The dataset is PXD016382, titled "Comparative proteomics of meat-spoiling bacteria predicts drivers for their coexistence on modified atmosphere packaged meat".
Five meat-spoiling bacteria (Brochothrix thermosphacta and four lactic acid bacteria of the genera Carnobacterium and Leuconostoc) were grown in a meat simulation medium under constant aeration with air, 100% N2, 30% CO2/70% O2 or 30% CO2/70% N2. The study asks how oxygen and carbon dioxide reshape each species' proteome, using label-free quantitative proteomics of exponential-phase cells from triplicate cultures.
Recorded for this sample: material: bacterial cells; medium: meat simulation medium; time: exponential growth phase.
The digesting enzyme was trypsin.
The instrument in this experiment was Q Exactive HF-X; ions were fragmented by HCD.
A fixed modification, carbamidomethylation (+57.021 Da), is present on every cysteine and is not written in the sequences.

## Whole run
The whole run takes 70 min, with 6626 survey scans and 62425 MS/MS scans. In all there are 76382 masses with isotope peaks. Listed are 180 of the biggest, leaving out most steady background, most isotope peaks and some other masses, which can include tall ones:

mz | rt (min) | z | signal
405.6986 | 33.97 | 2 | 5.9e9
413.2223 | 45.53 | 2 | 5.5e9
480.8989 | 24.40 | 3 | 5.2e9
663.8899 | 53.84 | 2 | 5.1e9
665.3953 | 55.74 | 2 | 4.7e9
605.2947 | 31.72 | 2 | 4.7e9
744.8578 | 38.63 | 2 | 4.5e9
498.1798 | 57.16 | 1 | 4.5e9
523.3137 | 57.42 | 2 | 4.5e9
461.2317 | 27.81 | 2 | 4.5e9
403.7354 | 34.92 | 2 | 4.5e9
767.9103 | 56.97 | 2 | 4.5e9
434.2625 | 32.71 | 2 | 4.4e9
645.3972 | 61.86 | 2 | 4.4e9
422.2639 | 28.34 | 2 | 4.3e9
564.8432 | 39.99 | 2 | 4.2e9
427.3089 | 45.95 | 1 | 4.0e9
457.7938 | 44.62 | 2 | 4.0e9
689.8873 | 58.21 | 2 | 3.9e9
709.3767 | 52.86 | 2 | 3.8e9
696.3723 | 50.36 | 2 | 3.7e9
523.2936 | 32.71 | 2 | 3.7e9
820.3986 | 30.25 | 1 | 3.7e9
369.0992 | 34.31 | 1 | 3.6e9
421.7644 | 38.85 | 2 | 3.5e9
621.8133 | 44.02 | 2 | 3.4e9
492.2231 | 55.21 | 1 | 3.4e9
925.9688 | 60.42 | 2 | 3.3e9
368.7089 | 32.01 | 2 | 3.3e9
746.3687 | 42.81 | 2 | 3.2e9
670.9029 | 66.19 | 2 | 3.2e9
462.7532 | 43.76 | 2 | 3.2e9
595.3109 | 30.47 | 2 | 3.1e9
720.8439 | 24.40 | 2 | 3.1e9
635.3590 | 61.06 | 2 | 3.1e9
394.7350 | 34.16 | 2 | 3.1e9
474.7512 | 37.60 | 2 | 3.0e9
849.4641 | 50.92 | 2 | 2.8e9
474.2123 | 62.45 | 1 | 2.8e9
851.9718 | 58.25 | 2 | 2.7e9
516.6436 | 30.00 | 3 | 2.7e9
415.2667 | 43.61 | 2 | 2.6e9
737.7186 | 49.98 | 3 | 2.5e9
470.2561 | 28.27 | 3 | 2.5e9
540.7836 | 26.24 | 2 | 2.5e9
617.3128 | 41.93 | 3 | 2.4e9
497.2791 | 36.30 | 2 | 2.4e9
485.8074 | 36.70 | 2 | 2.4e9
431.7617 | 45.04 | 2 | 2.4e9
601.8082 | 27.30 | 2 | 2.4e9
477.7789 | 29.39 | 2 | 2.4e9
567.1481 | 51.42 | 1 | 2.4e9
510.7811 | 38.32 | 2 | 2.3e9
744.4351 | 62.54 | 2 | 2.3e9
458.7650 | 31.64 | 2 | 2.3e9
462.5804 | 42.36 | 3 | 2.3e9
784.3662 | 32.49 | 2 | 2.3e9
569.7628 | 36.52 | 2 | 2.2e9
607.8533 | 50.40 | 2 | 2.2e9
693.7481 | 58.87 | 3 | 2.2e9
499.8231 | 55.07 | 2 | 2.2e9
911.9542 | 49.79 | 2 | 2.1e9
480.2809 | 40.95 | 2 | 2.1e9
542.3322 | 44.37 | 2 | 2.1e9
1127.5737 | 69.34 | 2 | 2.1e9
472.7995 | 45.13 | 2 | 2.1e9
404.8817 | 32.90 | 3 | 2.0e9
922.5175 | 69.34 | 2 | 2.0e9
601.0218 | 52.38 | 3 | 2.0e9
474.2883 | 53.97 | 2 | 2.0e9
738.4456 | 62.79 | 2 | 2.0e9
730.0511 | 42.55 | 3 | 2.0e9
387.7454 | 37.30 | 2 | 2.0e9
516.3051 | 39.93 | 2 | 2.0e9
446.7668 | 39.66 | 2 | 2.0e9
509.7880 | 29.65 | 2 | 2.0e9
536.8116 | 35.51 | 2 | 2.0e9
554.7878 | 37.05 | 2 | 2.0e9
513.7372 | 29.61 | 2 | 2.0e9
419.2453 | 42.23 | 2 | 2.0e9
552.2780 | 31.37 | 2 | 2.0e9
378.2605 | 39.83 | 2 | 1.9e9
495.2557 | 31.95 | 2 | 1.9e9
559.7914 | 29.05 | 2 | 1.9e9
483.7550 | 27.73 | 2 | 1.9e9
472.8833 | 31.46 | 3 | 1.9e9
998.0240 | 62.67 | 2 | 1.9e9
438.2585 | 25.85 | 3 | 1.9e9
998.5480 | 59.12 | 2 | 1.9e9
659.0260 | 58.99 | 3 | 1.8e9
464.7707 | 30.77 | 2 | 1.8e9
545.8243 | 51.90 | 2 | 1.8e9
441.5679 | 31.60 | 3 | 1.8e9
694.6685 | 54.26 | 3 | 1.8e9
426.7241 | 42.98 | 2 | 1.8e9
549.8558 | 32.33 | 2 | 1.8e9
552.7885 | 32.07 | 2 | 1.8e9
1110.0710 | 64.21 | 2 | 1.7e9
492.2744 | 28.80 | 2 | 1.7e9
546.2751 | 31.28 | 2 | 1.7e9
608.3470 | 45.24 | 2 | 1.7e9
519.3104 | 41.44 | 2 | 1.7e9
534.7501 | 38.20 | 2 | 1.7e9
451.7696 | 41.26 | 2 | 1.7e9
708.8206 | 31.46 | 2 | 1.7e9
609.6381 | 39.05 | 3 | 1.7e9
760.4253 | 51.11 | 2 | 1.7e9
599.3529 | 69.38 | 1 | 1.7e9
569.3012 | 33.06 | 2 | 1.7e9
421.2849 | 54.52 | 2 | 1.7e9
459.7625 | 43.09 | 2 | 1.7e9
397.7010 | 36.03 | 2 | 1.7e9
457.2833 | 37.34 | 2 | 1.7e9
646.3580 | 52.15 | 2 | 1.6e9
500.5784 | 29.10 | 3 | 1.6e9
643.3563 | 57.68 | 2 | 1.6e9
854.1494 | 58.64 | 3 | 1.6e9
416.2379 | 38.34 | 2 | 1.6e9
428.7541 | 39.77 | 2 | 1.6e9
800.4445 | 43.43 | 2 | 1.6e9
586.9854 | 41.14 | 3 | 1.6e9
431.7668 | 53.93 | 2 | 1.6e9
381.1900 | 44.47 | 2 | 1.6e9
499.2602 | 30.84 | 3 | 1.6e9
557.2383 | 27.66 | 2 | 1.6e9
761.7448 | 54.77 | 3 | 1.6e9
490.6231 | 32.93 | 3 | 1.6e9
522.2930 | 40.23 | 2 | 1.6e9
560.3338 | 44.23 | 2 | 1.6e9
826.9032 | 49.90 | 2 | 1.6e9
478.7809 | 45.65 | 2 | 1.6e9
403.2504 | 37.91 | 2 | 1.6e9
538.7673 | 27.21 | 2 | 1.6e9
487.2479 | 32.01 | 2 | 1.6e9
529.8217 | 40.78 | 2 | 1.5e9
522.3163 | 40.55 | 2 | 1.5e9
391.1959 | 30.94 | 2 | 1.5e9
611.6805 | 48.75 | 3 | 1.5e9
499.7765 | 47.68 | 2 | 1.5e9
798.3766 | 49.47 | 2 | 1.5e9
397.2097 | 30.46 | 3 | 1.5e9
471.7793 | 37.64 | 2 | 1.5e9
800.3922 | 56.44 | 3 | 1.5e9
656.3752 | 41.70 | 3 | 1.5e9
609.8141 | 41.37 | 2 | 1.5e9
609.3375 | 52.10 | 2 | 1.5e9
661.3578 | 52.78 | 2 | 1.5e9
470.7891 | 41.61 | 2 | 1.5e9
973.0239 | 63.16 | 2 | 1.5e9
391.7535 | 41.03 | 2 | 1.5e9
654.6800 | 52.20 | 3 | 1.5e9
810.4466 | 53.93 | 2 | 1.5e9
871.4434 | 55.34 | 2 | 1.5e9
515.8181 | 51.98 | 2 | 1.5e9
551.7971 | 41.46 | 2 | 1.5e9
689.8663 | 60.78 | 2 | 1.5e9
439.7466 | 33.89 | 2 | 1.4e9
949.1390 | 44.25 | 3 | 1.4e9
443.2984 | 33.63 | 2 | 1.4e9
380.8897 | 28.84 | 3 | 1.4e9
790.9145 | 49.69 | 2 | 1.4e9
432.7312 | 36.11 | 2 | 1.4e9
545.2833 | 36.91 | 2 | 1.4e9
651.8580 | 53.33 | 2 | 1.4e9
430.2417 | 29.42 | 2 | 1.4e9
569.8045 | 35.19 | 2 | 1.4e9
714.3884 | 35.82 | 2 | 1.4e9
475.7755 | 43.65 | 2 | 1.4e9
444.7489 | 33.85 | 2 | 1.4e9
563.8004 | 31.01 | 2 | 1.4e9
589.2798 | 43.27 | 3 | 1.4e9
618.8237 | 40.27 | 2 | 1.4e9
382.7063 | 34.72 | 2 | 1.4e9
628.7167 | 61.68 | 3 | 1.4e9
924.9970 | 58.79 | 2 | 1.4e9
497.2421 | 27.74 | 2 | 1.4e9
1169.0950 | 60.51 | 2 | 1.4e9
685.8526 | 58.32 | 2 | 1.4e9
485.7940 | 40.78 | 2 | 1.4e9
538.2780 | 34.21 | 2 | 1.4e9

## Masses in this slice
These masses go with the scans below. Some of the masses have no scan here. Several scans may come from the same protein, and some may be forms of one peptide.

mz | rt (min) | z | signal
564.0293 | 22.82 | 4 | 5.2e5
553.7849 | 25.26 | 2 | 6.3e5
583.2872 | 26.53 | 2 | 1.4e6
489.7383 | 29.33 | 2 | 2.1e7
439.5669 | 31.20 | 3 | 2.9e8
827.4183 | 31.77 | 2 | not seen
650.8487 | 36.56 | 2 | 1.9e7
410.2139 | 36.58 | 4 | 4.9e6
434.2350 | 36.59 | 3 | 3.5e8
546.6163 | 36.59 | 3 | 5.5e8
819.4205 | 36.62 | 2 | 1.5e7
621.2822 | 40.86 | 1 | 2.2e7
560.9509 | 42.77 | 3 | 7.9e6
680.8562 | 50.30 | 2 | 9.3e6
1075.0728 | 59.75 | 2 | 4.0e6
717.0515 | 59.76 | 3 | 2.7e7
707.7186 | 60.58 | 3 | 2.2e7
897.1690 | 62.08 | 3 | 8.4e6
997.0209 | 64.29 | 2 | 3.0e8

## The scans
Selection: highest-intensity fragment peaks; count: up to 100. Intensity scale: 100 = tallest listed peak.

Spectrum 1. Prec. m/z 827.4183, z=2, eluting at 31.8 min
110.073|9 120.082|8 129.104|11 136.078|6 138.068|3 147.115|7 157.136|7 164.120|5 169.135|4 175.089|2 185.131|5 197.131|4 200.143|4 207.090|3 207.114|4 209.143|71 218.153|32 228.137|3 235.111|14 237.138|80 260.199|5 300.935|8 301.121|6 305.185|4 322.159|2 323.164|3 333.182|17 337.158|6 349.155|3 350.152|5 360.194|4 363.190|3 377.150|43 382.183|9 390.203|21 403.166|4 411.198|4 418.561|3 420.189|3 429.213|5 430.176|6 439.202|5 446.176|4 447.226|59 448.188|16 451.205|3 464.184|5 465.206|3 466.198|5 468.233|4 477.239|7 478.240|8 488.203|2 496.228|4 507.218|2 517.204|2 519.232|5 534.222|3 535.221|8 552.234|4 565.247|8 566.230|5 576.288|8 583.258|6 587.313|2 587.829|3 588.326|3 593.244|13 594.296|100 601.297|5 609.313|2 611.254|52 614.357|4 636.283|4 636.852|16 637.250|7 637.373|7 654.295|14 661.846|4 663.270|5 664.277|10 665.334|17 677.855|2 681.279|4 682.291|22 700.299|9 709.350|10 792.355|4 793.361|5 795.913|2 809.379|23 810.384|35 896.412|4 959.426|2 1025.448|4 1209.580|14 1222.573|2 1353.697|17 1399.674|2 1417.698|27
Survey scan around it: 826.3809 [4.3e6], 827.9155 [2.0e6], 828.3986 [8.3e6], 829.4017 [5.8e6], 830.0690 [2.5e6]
Suggested sequence: HVPVYVQEDM[Oxidation]VGHK
ID confidence: 60%
Peaks accounted for: y1 147.115 | y12 1417.698 | y12^2+ 709.350 | b2 237.138 | y1-H2O 129.104 | y12-CH4SO 1353.697 | y12-H2O 1399.674 | a2 209.143 | int(PVY) 360.194 | Imm-H 110.073 | Imm-Y 136.078

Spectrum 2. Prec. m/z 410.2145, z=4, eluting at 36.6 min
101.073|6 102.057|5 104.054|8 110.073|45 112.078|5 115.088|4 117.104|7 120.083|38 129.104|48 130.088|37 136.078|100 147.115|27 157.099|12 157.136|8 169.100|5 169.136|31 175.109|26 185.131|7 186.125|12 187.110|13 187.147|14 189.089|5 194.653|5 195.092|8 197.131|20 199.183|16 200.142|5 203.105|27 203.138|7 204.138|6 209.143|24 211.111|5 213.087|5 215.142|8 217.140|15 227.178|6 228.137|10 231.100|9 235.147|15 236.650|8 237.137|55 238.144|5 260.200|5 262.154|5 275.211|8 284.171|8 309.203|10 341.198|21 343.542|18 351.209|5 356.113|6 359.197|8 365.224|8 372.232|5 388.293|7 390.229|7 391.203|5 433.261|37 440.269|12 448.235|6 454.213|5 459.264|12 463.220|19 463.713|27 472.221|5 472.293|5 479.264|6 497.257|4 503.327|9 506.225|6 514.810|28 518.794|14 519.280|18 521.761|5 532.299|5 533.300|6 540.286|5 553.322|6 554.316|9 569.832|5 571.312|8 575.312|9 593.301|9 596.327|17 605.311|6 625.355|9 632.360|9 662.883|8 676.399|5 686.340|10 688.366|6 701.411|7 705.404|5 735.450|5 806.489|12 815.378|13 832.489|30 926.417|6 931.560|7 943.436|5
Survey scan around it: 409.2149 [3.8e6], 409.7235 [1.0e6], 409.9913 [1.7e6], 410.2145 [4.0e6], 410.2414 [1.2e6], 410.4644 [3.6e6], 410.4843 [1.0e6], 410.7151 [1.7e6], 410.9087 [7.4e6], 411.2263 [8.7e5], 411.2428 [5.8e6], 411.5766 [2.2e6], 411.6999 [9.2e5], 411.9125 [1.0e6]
Suggested sequence: HVPVYVQEDMVGHK
ID confidence: 99%
Peaks accounted for: y1 147.115 | y2 284.171 | y3 341.198 | y4 440.269 | y5 571.312 | y6 686.340 | y7 815.378 | y8 943.436 | y8^2+ 472.221 | y9^2+ 521.761 | b2 237.137 | b4 433.261 | b5 596.327 | y1-H2O 129.104 | y1-NH3 130.088 | y8-NH3 926.417 | y8-H2O^2+ 463.220 | y8-NH3^2+ 463.713 | a2 209.143 | int(YVQ) 391.203 | int(VPVY) 459.264 | Imm-Q 101.073 | Imm-E 102.057 | Imm-M 104.054 | Imm-H 110.073 | Imm-Y 136.078

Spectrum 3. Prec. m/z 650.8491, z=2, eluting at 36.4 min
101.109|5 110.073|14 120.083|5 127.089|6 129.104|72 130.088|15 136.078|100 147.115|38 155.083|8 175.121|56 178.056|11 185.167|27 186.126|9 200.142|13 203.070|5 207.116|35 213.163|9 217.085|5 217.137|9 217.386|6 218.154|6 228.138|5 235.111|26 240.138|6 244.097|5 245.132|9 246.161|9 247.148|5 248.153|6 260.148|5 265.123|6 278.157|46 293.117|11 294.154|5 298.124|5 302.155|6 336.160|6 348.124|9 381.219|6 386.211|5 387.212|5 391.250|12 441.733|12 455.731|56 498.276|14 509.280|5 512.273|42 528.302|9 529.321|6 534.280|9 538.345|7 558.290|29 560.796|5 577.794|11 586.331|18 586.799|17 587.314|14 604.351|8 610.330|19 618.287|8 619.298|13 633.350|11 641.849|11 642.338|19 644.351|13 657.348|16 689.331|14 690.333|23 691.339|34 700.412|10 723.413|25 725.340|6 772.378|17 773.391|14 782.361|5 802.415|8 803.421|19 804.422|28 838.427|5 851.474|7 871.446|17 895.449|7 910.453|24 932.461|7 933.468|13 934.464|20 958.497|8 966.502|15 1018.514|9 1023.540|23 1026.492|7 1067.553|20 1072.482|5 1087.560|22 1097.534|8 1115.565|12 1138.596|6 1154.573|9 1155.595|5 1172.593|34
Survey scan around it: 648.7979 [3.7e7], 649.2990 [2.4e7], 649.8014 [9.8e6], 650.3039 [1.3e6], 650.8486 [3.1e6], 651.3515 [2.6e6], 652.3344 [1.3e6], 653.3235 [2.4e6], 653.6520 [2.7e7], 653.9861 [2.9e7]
Suggested sequence: KGPFVDEHLMK
ID confidence: 99%
Peaks accounted for: y1 147.115 | y2 278.157 | y4 528.302 | y5 657.348 | y6 772.378 | y7 871.446 | y8 1018.514 | y9 1115.565 | y9^2+ 558.290 | y10 1172.593 | y10^2+ 586.799 | b2 186.126 | b5 529.321 | b6 644.351 | b7 773.391 | b8 910.453 | b8^2+ 455.731 | b9 1023.540 | b9^2+ 512.273 | b10 1154.573 | b10^2+ 577.794 | y1-H2O 129.104 | y1-NH3 130.088 | y2-H2O 260.148 | a1 101.109 | precursor-H2O^2+ 641.849 | precursor-NH3^2+ 642.338 | int(GPF) 302.155 | int(PFVDEH) 725.340 | Imm-H 110.073 | Imm-F 120.083

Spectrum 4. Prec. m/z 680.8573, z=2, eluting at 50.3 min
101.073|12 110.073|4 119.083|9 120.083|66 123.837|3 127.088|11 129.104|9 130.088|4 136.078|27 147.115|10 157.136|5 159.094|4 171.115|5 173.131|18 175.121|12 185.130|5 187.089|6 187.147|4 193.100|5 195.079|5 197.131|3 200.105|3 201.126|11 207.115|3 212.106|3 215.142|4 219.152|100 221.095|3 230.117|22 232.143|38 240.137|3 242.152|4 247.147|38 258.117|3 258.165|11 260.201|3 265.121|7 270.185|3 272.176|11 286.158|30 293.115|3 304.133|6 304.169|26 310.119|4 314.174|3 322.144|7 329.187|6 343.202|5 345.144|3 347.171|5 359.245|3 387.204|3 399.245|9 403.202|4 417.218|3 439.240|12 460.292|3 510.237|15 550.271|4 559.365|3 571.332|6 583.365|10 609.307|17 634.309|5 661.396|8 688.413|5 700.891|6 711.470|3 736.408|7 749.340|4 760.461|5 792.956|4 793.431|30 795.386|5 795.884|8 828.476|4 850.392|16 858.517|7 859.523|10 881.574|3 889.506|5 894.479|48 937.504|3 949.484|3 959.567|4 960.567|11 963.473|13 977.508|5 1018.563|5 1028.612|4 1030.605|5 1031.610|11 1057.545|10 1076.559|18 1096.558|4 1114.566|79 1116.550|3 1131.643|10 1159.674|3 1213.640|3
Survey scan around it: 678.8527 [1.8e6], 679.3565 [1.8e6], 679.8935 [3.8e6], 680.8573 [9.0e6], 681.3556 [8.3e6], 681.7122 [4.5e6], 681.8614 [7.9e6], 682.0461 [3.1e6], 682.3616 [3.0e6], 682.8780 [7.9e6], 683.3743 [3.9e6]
Suggested sequence: FVGYTIAVYDGR
ID confidence: 99%
Peaks accounted for: y1 175.121 | y2 232.143 | y3 347.171 | y4 510.237 | y5 609.307 | y7 793.431 | y8 894.479 | y9 1057.545 | y10 1114.566 | y11 1213.640 | b2 247.147 | b3 304.169 | y10-H2O 1096.558 | b3-H2O 286.158 | b5-H2O 550.271 | a2 219.152 | int(IA-CO) 157.136 | int(AV) 171.115 | int(IA) 185.130 | int(TI-CO) 187.147 | int(GY-CO) 193.100 | int(TI-H2O) 197.131 | int(TI) 215.142 | int(GY) 221.095 | int(YT) 265.121 | int(GYT-H2O) 304.133 | int(GYT) 322.144 | Imm-F 120.083 | Imm-Y 136.078

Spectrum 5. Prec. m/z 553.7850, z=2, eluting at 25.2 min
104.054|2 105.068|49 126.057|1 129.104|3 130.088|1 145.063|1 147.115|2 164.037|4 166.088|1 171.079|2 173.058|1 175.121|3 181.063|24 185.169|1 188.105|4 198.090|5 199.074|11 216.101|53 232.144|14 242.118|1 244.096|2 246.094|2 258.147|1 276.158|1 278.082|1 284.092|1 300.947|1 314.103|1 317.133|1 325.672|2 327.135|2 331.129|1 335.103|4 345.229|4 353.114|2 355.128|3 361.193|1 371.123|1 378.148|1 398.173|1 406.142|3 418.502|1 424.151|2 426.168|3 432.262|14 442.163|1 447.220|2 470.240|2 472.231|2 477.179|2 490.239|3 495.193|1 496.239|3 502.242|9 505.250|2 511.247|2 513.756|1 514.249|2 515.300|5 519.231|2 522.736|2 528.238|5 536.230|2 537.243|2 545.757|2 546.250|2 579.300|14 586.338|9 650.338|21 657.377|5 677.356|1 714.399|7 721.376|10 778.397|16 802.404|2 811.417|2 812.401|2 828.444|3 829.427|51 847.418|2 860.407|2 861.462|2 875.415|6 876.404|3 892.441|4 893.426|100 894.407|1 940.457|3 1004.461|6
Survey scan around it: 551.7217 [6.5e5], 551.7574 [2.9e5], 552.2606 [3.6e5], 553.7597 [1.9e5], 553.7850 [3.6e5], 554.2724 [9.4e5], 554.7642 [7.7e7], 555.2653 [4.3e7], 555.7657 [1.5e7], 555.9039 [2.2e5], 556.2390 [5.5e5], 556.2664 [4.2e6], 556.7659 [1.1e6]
Suggested sequence: MNALAESDKK
ID confidence: 90%
Peaks accounted for: y1 147.115 | y6 677.356 | b2 246.094 | b3 317.133 | y1-H2O 129.104 | y1-NH3 130.088 | Imm-M 104.054
Further peaks fit a co-eluting peptide: SQNGAAM[Oxidation]SIGR/2 at m/z 554.27, with y1 175.121 | b2 216.101 | y2 232.144 | y3 345.229 | y4 432.262 | y5 579.300 | y6 650.338 | y7 721.376 | y8 778.397 | b9 876.404 | y9 892.441

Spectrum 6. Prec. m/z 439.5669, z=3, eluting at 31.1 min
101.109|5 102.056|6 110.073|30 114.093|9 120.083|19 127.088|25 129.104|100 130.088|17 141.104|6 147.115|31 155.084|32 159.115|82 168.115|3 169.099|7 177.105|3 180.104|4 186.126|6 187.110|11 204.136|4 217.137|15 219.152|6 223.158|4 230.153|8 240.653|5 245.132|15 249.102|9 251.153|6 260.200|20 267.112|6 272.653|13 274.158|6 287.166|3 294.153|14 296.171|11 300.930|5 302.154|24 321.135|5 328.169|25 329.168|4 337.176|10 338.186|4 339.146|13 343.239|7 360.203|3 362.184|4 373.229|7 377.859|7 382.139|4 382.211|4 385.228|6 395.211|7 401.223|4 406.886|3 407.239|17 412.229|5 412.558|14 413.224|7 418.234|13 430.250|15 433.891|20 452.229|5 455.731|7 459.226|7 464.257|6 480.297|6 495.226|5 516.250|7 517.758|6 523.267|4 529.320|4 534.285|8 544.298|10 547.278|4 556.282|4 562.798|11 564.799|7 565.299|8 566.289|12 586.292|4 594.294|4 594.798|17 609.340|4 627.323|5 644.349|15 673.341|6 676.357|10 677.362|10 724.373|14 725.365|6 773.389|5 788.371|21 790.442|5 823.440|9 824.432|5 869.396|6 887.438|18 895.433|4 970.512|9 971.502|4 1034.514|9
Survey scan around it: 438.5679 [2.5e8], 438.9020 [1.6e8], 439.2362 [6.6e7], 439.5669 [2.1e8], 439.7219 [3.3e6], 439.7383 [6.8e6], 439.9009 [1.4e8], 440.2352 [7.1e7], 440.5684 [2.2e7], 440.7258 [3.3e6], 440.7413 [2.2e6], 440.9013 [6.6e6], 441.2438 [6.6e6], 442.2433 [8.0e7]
Against scan 3, the neutral mass is about 16.00 Da heavier. Recurring here: scan 3's b2, b5, b6, b7, b8^2+ and y1. Moved by the same mass: scan 3's y2 to 294.153, y4 to 544.298, y5 to 673.341, y6 to 788.371, y7 to 887.438.
Suggested sequence: KGPFVDEHLM[Oxidation]K
ID confidence: 99%
Peaks accounted for: y1 147.115 | y2 294.153 | y3 407.239 | y4 544.298 | y4^2+ 272.653 | y5 673.341 | y5^2+ 337.176 | y6 788.371 | y7 887.438 | y8 1034.514 | y8^2+ 517.758 | y9^2+ 566.289 | y9^3+ 377.859 | y10^2+ 594.798 | b2 186.126 | b4 430.250 | b5 529.320 | b6 644.349 | b7 773.389 | b8^2+ 455.731 | y1-H2O 129.104 | y1-NH3 130.088 | y2-CH4SO 230.153 | y3-CH4SO 343.239 | y4-CH4SO 480.297 | y4-CH4SO^2+ 240.653 | y5-CH4SO 609.340 | y5-H2O^2+ 328.169 | y6-CH4SO 724.373 | y7-CH4SO 823.440 | y8-CH4SO 970.512 | y9-CH4SO^2+ 534.285 | y10-CH4SO^2+ 562.798 | b2-H2O 168.115 | b2-NH3 169.099 | b4-NH3 413.224 | b6-NH3 627.323 | a1 101.109 | precursor-CH4SO^3+ 418.234 | precursor-NH3^3+ 433.891 | int(GPF) 302.154 | int(DEH) 382.139 | int(GPFV) 401.223 | int(PFVD) 459.226 | int(DEHL) 495.226 | Imm-E 102.056 | Imm-H 110.073 | Imm-F 120.083

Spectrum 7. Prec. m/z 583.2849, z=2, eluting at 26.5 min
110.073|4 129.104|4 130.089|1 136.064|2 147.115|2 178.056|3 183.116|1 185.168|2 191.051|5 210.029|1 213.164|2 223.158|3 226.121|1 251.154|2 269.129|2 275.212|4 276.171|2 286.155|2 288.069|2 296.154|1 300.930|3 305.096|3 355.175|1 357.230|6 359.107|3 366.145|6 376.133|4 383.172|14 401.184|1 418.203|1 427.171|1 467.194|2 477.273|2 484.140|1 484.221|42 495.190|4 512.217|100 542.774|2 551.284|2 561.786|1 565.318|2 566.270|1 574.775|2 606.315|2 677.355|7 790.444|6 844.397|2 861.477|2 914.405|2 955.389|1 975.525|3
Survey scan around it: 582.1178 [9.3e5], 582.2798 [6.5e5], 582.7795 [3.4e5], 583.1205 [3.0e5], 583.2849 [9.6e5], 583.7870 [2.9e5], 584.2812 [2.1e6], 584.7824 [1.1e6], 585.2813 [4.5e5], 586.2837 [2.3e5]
Relative to scan 5, the neutral mass is about 59.00 Da heavier. Shared peaks include scan 5's y1 and y6. Moved by the same mass: that scan's b2 to 305.096, b3 to 376.133.
Suggested sequence: [Carbamyl]-M[Oxidation]NALAESDKK
ID confidence: 90%
Peaks accounted for: y1 147.115 | y2 275.212 | y4 477.273 | y5 606.315 | y6 677.355 | y7 790.444 | y8 861.477 | y9 975.525 | b1 191.051 | b2 305.096 | b3 376.133 | y1-H2O 129.104 | y1-NH3 130.089 | b2-NH3 288.069 | b3-NH3 359.107 | precursor-CH4SO^2+ 551.284 | precursor-NH3^2+ 574.775

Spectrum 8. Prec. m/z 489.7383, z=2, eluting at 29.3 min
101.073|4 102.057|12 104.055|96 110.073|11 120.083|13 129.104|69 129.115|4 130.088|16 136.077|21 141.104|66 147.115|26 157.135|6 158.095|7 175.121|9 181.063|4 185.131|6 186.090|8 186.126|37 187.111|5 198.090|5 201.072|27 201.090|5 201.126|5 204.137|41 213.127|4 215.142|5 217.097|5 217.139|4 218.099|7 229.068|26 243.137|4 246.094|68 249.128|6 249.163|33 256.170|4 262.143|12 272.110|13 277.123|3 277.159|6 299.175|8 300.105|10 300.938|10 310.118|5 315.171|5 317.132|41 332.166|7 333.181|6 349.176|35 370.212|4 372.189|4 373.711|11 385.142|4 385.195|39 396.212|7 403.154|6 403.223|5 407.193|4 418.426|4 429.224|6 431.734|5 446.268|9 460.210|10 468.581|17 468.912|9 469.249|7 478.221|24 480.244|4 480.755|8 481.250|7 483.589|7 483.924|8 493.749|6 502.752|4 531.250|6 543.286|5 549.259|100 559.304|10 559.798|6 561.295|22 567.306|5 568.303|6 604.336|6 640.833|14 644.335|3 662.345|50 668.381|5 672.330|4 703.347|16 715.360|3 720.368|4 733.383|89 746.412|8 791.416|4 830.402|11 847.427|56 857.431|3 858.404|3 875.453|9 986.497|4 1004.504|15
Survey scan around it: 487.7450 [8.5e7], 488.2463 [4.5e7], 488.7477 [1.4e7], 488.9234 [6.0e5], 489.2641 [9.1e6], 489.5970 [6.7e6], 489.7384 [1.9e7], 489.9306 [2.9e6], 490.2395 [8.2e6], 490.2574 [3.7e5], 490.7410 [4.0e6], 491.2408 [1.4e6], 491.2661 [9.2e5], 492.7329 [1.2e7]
Against scan 5, the neutral mass is about 128.09 Da lighter. The peaks in common include that scan's b2, b3 and y1. Moved by the same mass: that scan's y6 to 549.259 (y5 here).
Suggested sequence: MNALAESDK
ID confidence: 99%
Peaks accounted for: y1 147.115 | y2 262.143 | y3 349.176 | y4 478.221 | y5 549.259 | y6 662.345 | y7 733.383 | y8 847.427 | b2 246.094 | b3 317.132 | y1-H2O 129.104 | y1-NH3 130.088 | y4-H2O 460.210 | y5-H2O 531.250 | y6-H2O 644.335 | y8-NH3 830.402 | b2-NH3 229.068 | b3-NH3 300.105 | a2 218.099 | int(AL-CO) 157.135 | int(NA-CO) 158.095 | int(AL) 185.131 | int(NA) 186.090 | int(AE) 201.090 | int(ALA) 256.170 | int(NAL) 299.175 | int(NALA) 370.212 | int(AESD) 403.154 | Imm-E 102.057 | Imm-M 104.055

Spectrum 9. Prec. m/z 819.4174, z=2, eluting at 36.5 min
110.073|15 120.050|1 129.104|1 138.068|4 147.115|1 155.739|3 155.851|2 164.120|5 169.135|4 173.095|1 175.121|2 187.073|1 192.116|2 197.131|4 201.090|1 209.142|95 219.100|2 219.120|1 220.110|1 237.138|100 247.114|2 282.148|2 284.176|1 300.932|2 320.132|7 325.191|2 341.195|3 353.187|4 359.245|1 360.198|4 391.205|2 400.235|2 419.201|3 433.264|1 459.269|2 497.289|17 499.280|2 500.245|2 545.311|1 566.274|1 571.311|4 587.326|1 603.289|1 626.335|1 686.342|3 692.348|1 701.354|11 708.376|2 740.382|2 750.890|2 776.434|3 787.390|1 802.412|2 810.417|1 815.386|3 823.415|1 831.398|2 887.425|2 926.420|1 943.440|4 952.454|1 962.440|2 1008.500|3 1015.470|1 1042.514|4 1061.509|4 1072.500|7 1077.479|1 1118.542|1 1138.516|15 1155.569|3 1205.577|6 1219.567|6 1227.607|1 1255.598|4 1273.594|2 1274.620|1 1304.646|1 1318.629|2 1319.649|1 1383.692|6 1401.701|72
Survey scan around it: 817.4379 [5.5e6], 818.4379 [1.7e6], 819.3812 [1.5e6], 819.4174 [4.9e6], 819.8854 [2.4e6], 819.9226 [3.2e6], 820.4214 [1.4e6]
The same neutral mass as scan 2, at another charge and at about the same time. Shared peaks include scan 2's b4, y1, y2, y3, y5, y6, y7 and y8.
Suggested sequence: HVPVYVQEDMVGHK
ID confidence: 99%
Peaks accounted for: y1 147.115 | y2 284.176 | y3 341.195 | y5 571.311 | y6 686.342 | y7 815.386 | y8 943.440 | y9 1042.514 | y10 1205.577 | y10^2+ 603.289 | y11 1304.646 | y12 1401.701 | y12^2+ 701.354 | y13^2+ 750.890 | b2 237.138 | b4 433.264 | y1-H2O 129.104 | y8-NH3 926.420 | y12-H2O 1383.692 | y12-H2O^2+ 692.348 | a2 209.142 | precursor-H2O^2+ 810.417 | int(VP-CO) 169.135 | int(VP) 197.131 | int(PVY) 360.198 | int(YVQ) 391.205 | int(VPVY) 459.269 | int(PVYVQ) 587.326 | Imm-H 110.073
Further peaks fit a co-eluting peptide: TAM[Oxidation]VFGQM[Oxidation]NEPPGAR/2 at m/z 819.39, with b2 173.095 | y1 175.121 | b3 320.132 | y4 400.235 | b4 419.201 | y5 497.289 | b5 566.274 | y6 626.335 | y7 740.382 | y9 1015.470 | y10 1072.500 | y11 1219.567 | y12 1318.629

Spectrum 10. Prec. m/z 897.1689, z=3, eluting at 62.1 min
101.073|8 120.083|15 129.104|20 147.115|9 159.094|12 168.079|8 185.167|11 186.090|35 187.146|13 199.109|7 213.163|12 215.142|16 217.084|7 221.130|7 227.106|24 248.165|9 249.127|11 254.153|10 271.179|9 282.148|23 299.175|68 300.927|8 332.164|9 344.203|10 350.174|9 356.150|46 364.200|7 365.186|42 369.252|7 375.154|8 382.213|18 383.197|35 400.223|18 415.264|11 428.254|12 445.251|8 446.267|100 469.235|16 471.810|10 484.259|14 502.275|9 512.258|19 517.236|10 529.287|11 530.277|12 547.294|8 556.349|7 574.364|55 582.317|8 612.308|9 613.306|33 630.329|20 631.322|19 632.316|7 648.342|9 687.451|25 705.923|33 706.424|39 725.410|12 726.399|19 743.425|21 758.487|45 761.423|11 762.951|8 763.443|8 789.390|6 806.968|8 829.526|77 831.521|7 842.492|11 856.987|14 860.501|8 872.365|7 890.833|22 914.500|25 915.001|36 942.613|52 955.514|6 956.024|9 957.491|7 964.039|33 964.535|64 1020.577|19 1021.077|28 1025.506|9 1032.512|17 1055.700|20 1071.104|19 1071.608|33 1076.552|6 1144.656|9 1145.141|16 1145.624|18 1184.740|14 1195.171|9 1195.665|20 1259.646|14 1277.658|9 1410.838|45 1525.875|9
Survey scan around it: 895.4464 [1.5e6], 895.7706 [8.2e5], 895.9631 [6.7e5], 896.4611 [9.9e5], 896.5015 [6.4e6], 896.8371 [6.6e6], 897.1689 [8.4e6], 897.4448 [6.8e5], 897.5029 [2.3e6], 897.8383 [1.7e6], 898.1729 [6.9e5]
Suggested sequence: no confident match

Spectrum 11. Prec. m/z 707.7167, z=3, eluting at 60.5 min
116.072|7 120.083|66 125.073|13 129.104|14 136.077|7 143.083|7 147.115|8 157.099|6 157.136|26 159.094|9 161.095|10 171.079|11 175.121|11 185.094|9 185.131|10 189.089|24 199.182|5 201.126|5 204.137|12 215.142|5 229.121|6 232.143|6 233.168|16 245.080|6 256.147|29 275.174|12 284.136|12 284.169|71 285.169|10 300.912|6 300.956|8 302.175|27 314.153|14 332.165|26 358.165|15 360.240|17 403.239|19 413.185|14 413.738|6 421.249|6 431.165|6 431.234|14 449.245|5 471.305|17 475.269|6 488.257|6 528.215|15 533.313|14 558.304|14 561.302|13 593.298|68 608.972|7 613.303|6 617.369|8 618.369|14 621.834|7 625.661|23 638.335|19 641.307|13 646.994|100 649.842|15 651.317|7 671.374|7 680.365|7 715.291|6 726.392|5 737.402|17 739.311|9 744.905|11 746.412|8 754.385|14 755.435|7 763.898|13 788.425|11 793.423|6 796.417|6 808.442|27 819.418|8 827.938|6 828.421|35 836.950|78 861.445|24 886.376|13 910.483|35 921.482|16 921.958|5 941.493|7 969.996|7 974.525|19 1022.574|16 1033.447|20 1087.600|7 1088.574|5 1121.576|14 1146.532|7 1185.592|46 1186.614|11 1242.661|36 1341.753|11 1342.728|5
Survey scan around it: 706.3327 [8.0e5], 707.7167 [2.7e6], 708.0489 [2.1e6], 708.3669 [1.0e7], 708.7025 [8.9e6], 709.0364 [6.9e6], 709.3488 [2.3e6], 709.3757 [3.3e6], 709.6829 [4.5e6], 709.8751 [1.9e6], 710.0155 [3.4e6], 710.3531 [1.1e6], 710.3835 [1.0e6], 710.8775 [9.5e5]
Suggested sequence: STIFPSFVGYTIAVYDGRK
ID confidence: 99%
Peaks accounted for: y1 147.115 | y3 360.240 | y4 475.269 | y5 638.335 | y6 737.402 | y7 808.442 | y9 1022.574 | y11 1242.661 | y11^2+ 621.834 | y12^2+ 671.374 | y13^2+ 744.905 | y14^2+ 788.425 | y15^2+ 836.950 | y16^2+ 910.483 | b2 189.089 | b3 302.175 | b4 449.245 | y1-H2O 129.104 | y15-H2O^2+ 827.938 | b2-H2O 171.079 | b4-H2O 431.234 | a2 161.095 | a4 421.249 | int(FPS-H2O) 314.153 | int(FPS) 332.165 | int(PSFVG) 488.257 | Imm-F 120.083 | Imm-Y 136.077
Further peaks fit a co-eluting peptide: VHGSENDFFILDETLLDR/3 at m/z 707.36, with y1 175.121 | y5 617.369 | b7 739.311 | y6 746.412 | y7 861.445 | b8 886.376 | y8 974.525 | b9 1033.447 | b10 1146.532

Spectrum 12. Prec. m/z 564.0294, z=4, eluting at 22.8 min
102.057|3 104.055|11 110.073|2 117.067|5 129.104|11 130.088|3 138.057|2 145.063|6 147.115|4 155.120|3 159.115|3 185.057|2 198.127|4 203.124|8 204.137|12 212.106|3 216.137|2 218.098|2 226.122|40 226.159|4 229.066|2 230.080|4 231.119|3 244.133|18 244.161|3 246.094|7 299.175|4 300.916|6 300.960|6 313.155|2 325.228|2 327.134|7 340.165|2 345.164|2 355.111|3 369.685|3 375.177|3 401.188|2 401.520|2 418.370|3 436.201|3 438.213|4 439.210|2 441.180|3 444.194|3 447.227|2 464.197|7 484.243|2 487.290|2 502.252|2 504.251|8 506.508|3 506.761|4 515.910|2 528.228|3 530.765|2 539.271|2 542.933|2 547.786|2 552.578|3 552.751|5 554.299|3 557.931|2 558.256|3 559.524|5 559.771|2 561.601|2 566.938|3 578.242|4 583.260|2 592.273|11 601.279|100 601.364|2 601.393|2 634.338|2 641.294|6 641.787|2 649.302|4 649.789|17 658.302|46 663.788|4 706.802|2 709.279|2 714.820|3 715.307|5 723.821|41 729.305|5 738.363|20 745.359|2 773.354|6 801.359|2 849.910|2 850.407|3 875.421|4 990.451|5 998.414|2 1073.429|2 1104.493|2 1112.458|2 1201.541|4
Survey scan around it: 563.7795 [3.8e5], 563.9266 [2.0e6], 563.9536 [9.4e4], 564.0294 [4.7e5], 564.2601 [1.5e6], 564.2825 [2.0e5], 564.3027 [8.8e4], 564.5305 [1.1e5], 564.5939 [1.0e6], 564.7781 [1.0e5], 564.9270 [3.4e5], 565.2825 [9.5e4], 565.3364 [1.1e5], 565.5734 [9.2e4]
Suggested sequence: no peptide assigned

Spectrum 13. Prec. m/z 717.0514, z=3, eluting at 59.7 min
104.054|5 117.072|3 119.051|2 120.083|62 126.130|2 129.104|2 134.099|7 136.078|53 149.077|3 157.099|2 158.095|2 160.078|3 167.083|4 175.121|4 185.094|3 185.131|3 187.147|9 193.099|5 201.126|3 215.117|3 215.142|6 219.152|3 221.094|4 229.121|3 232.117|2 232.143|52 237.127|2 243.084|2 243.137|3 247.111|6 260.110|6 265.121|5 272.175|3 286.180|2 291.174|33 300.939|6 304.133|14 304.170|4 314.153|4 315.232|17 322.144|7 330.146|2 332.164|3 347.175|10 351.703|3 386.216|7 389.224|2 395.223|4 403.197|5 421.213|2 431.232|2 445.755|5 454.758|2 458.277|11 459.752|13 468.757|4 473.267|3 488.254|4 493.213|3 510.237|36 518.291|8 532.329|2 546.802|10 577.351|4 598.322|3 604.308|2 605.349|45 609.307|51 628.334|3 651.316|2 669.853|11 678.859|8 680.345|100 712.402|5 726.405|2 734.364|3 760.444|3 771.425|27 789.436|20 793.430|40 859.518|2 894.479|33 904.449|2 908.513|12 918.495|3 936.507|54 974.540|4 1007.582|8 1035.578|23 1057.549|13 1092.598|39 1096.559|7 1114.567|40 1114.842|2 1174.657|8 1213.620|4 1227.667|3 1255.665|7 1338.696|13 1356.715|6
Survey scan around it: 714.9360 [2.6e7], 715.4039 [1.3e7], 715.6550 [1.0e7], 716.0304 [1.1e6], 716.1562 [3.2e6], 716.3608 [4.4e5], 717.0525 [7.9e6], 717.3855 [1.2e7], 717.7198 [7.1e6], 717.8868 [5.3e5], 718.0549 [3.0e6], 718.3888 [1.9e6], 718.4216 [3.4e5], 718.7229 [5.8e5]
Relative to scan 4, the neutral mass is about 788.43 Da heavier. Recurring here: that scan's y2, y3, y4, y5, y7, y8, y9 and y10. Shifted by that mass: scan 4's b2 to 1035.578 (b9 here), b3 to 1092.598 (b10 here).
Suggested sequence: RSTIFPSFVGYTIAVYDGR
ID confidence: 99%
Peaks accounted for: y1 175.121 | y2 232.143 | y3 347.175 | y4 510.237 | y5 609.307 | y6 680.345 | y7 793.430 | y8 894.479 | y9 1057.549 | y10 1114.567 | b4 458.277 | b5 605.349 | b6^2+ 351.703 | b7 789.436 | b7^2+ 395.223 | b8 936.507 | b8^2+ 468.757 | b9 1035.578 | b9^2+ 518.291 | b10 1092.598 | b10^2+ 546.802 | b11 1255.665 | b11^2+ 628.334 | b12 1356.715 | b12^2+ 678.859 | y1-NH3 158.095 | y2-NH3 215.117 | y3-NH3 330.146 | y4-NH3 493.213 | y4-NH3^2+ 247.111 | y6-NH3^2+ 332.164 | y10-H2O 1096.559 | y11-H2O^2+ 598.322 | b7-H2O 771.425 | b7-H2O^2+ 386.216 | b8-H2O 918.495 | b8-H2O^2+ 459.752 | b12-H2O 1338.696 | b12-H2O^2+ 669.853 | a5 577.351 | a8 908.513 | a9 1007.582 | a11 1227.667 | int(VG-CO) 129.104 | int(VG) 157.099 | int(PS-H2O) 167.083 | int(PS) 185.094 | int(IA) 185.131 | int(TI-CO) 187.147 | int(GY-CO) 193.099 | int(TI) 215.142 | int(GY) 221.094 | int(YT-CO) 237.127 | int(YT) 265.121 | int(TIA) 286.180 | int(GYT-H2O) 304.133 | int(FVG) 304.170 | int(GYT) 322.144 | int(VGYT) 421.213 | int(PSFV) 431.232 | int(PSFVG) 488.254 | Imm-F 120.083 | Imm-Y 136.078

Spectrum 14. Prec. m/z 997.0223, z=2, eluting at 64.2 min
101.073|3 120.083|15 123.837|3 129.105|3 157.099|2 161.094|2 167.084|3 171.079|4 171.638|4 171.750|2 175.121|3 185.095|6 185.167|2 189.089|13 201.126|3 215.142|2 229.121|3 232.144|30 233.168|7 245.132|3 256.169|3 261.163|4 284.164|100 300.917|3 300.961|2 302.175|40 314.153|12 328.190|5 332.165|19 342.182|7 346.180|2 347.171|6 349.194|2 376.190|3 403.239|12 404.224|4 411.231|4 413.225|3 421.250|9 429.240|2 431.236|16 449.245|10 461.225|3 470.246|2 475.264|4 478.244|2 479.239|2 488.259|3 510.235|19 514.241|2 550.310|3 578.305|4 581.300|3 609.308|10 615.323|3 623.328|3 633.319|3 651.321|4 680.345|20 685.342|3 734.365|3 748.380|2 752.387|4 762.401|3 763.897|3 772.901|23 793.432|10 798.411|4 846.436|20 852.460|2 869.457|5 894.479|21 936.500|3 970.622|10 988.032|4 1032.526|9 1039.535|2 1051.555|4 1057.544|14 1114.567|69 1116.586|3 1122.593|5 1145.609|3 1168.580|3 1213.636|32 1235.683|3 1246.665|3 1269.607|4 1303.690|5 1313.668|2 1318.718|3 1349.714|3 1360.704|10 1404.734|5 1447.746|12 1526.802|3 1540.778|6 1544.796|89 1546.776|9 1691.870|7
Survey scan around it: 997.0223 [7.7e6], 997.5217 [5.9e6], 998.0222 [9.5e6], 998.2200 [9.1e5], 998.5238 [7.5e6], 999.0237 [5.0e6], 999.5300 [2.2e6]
Compared with scan 11, the neutral mass is about 128.10 Da lighter. Shared peaks include scan 11's b2, b3 and b4. Moved by the same mass: that scan's y3 to 232.144 (y2 here), y4 to 347.171 (y3 here), y5 to 510.235 (y4 here), y6 to 609.308 (y5 here), y7 to 680.345 (y6 here).
Suggested sequence: STIFPSFVGYTIAVYDGR
ID confidence: 99%
Peaks accounted for: y1 175.121 | y2 232.144 | y3 347.171 | y4 510.235 | y5 609.308 | y6 680.345 | y7 793.432 | y8 894.479 | y9 1057.544 | y10 1114.567 | y11 1213.636 | y12 1360.704 | y13 1447.746 | y14 1544.796 | y14^2+ 772.901 | y15 1691.870 | y15^2+ 846.436 | b2 189.089 | b3 302.175 | b4 449.245 | b9 936.500 | y9-H2O 1039.535 | y14-H2O^2+ 763.897 | b2-H2O 171.079 | b3-H2O 284.164 | b4-H2O 431.236 | b6-H2O 615.323 | a2 161.094 | a4 421.250 | int(VG-CO) 129.105 | int(VG) 157.099 | int(PS-H2O) 167.084 | int(PS) 185.095 | int(TI) 215.142 | int(IF-CO) 233.168 | int(FP) 245.132 | int(IF) 261.163 | int(FPS-H2O) 314.153 | int(FPS) 332.165 | int(PSFVG) 488.259 | int(PSFVGY) 651.321 | Imm-F 120.083

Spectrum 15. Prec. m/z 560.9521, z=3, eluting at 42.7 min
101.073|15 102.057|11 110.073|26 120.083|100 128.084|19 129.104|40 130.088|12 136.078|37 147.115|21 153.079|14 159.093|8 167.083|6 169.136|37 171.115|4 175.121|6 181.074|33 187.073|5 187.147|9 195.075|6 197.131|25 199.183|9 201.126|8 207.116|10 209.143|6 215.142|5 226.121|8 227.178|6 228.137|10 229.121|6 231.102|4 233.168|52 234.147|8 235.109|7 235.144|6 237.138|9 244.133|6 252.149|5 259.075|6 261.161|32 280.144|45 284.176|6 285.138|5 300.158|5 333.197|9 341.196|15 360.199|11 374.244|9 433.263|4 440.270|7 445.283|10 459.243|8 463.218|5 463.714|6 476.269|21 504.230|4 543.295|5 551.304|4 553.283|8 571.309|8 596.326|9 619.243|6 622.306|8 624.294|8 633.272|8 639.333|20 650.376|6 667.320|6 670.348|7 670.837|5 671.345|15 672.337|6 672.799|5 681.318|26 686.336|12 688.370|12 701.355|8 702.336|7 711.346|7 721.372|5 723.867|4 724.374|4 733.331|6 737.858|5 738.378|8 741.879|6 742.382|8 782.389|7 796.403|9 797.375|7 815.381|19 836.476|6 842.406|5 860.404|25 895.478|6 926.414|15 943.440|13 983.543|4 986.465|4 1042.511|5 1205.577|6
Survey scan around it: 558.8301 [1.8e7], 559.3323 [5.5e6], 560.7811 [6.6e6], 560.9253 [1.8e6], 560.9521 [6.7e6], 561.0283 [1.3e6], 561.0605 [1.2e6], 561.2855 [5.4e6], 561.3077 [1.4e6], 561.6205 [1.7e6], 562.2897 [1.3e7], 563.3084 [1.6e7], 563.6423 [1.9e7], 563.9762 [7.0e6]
Compared with scan 2, this peptide measures about 43.01 Da heavier. The peaks in common include that scan's y1, y2, y3, y4, y5, y6, y7 and y8. Moved by the same mass: scan 2's b2 to 280.144, b4 to 476.269, b5 to 639.333.
Suggested sequence: [Carbamyl]-HVPVYVQEDMVGHK
ID confidence: 90%
Peaks accounted for: y1 147.115 | y2 284.176 | y3 341.196 | y4 440.270 | y5 571.309 | y6 686.336 | y7 815.381 | y8 943.440 | y9 1042.511 | y10 1205.577 | y12^2+ 701.355 | b1 181.074 | b2 280.144 | b4 476.269 | b5 639.333 | y1-H2O 129.104 | y1-NH3 130.088 | y7-H2O 797.375 | y8-NH3 926.414 | y8-H2O^2+ 463.218 | y8-NH3^2+ 463.714 | y13-H2O^2+ 741.879 | y13-NH3^2+ 742.382 | a1 153.079 | a2 252.149 | int(PVY) 360.199 | Imm-Q 101.073 | Imm-E 102.057 | Imm-H 110.073 | Imm-Y 136.078

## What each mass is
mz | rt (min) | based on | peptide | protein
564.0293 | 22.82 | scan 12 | unknown | -
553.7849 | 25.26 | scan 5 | MNALAESDKK | rpsS
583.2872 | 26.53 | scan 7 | [Carbamyl]-M[Oxidation]NALAESDKK | rpsS
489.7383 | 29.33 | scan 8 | MNALAESDK | rpsS
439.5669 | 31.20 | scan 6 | KGPFVDEHLM[Oxidation]K | rpsS
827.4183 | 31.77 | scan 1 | HVPVYVQEDM[Oxidation]VGHK (uncertain) | rpsS, if the peptide is right
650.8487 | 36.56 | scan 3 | KGPFVDEHLMK | rpsS
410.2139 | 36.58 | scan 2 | HVPVYVQEDMVGHK | rpsS
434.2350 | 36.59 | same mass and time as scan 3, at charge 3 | KGPFVDEHLMK | rpsS
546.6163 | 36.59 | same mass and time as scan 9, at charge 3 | HVPVYVQEDMVGHK | rpsS
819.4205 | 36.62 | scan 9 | HVPVYVQEDMVGHK | rpsS
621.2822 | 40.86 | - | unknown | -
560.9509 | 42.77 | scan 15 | [Carbamyl]-HVPVYVQEDMVGHK | rpsS
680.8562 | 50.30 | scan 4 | FVGYTIAVYDGR | rpsS
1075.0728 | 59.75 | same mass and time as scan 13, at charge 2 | RSTIFPSFVGYTIAVYDGR | rpsS
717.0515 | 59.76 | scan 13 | RSTIFPSFVGYTIAVYDGR | rpsS
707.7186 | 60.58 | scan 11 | STIFPSFVGYTIAVYDGRK | rpsS
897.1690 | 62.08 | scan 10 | unknown | -
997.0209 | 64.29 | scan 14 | STIFPSFVGYTIAVYDGR | rpsS

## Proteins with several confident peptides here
- Scans 2, 3, 4, 5, 6, 7, 8, 9, 11, 13, 14 and 15: 8 peptides of Small ribosomal subunit protein uS19 (rpsS, A0AAW9K890). These scans cover residues 7-17, 19-28 and 37-70 of its 92 residues. Scan 1 may belong here too.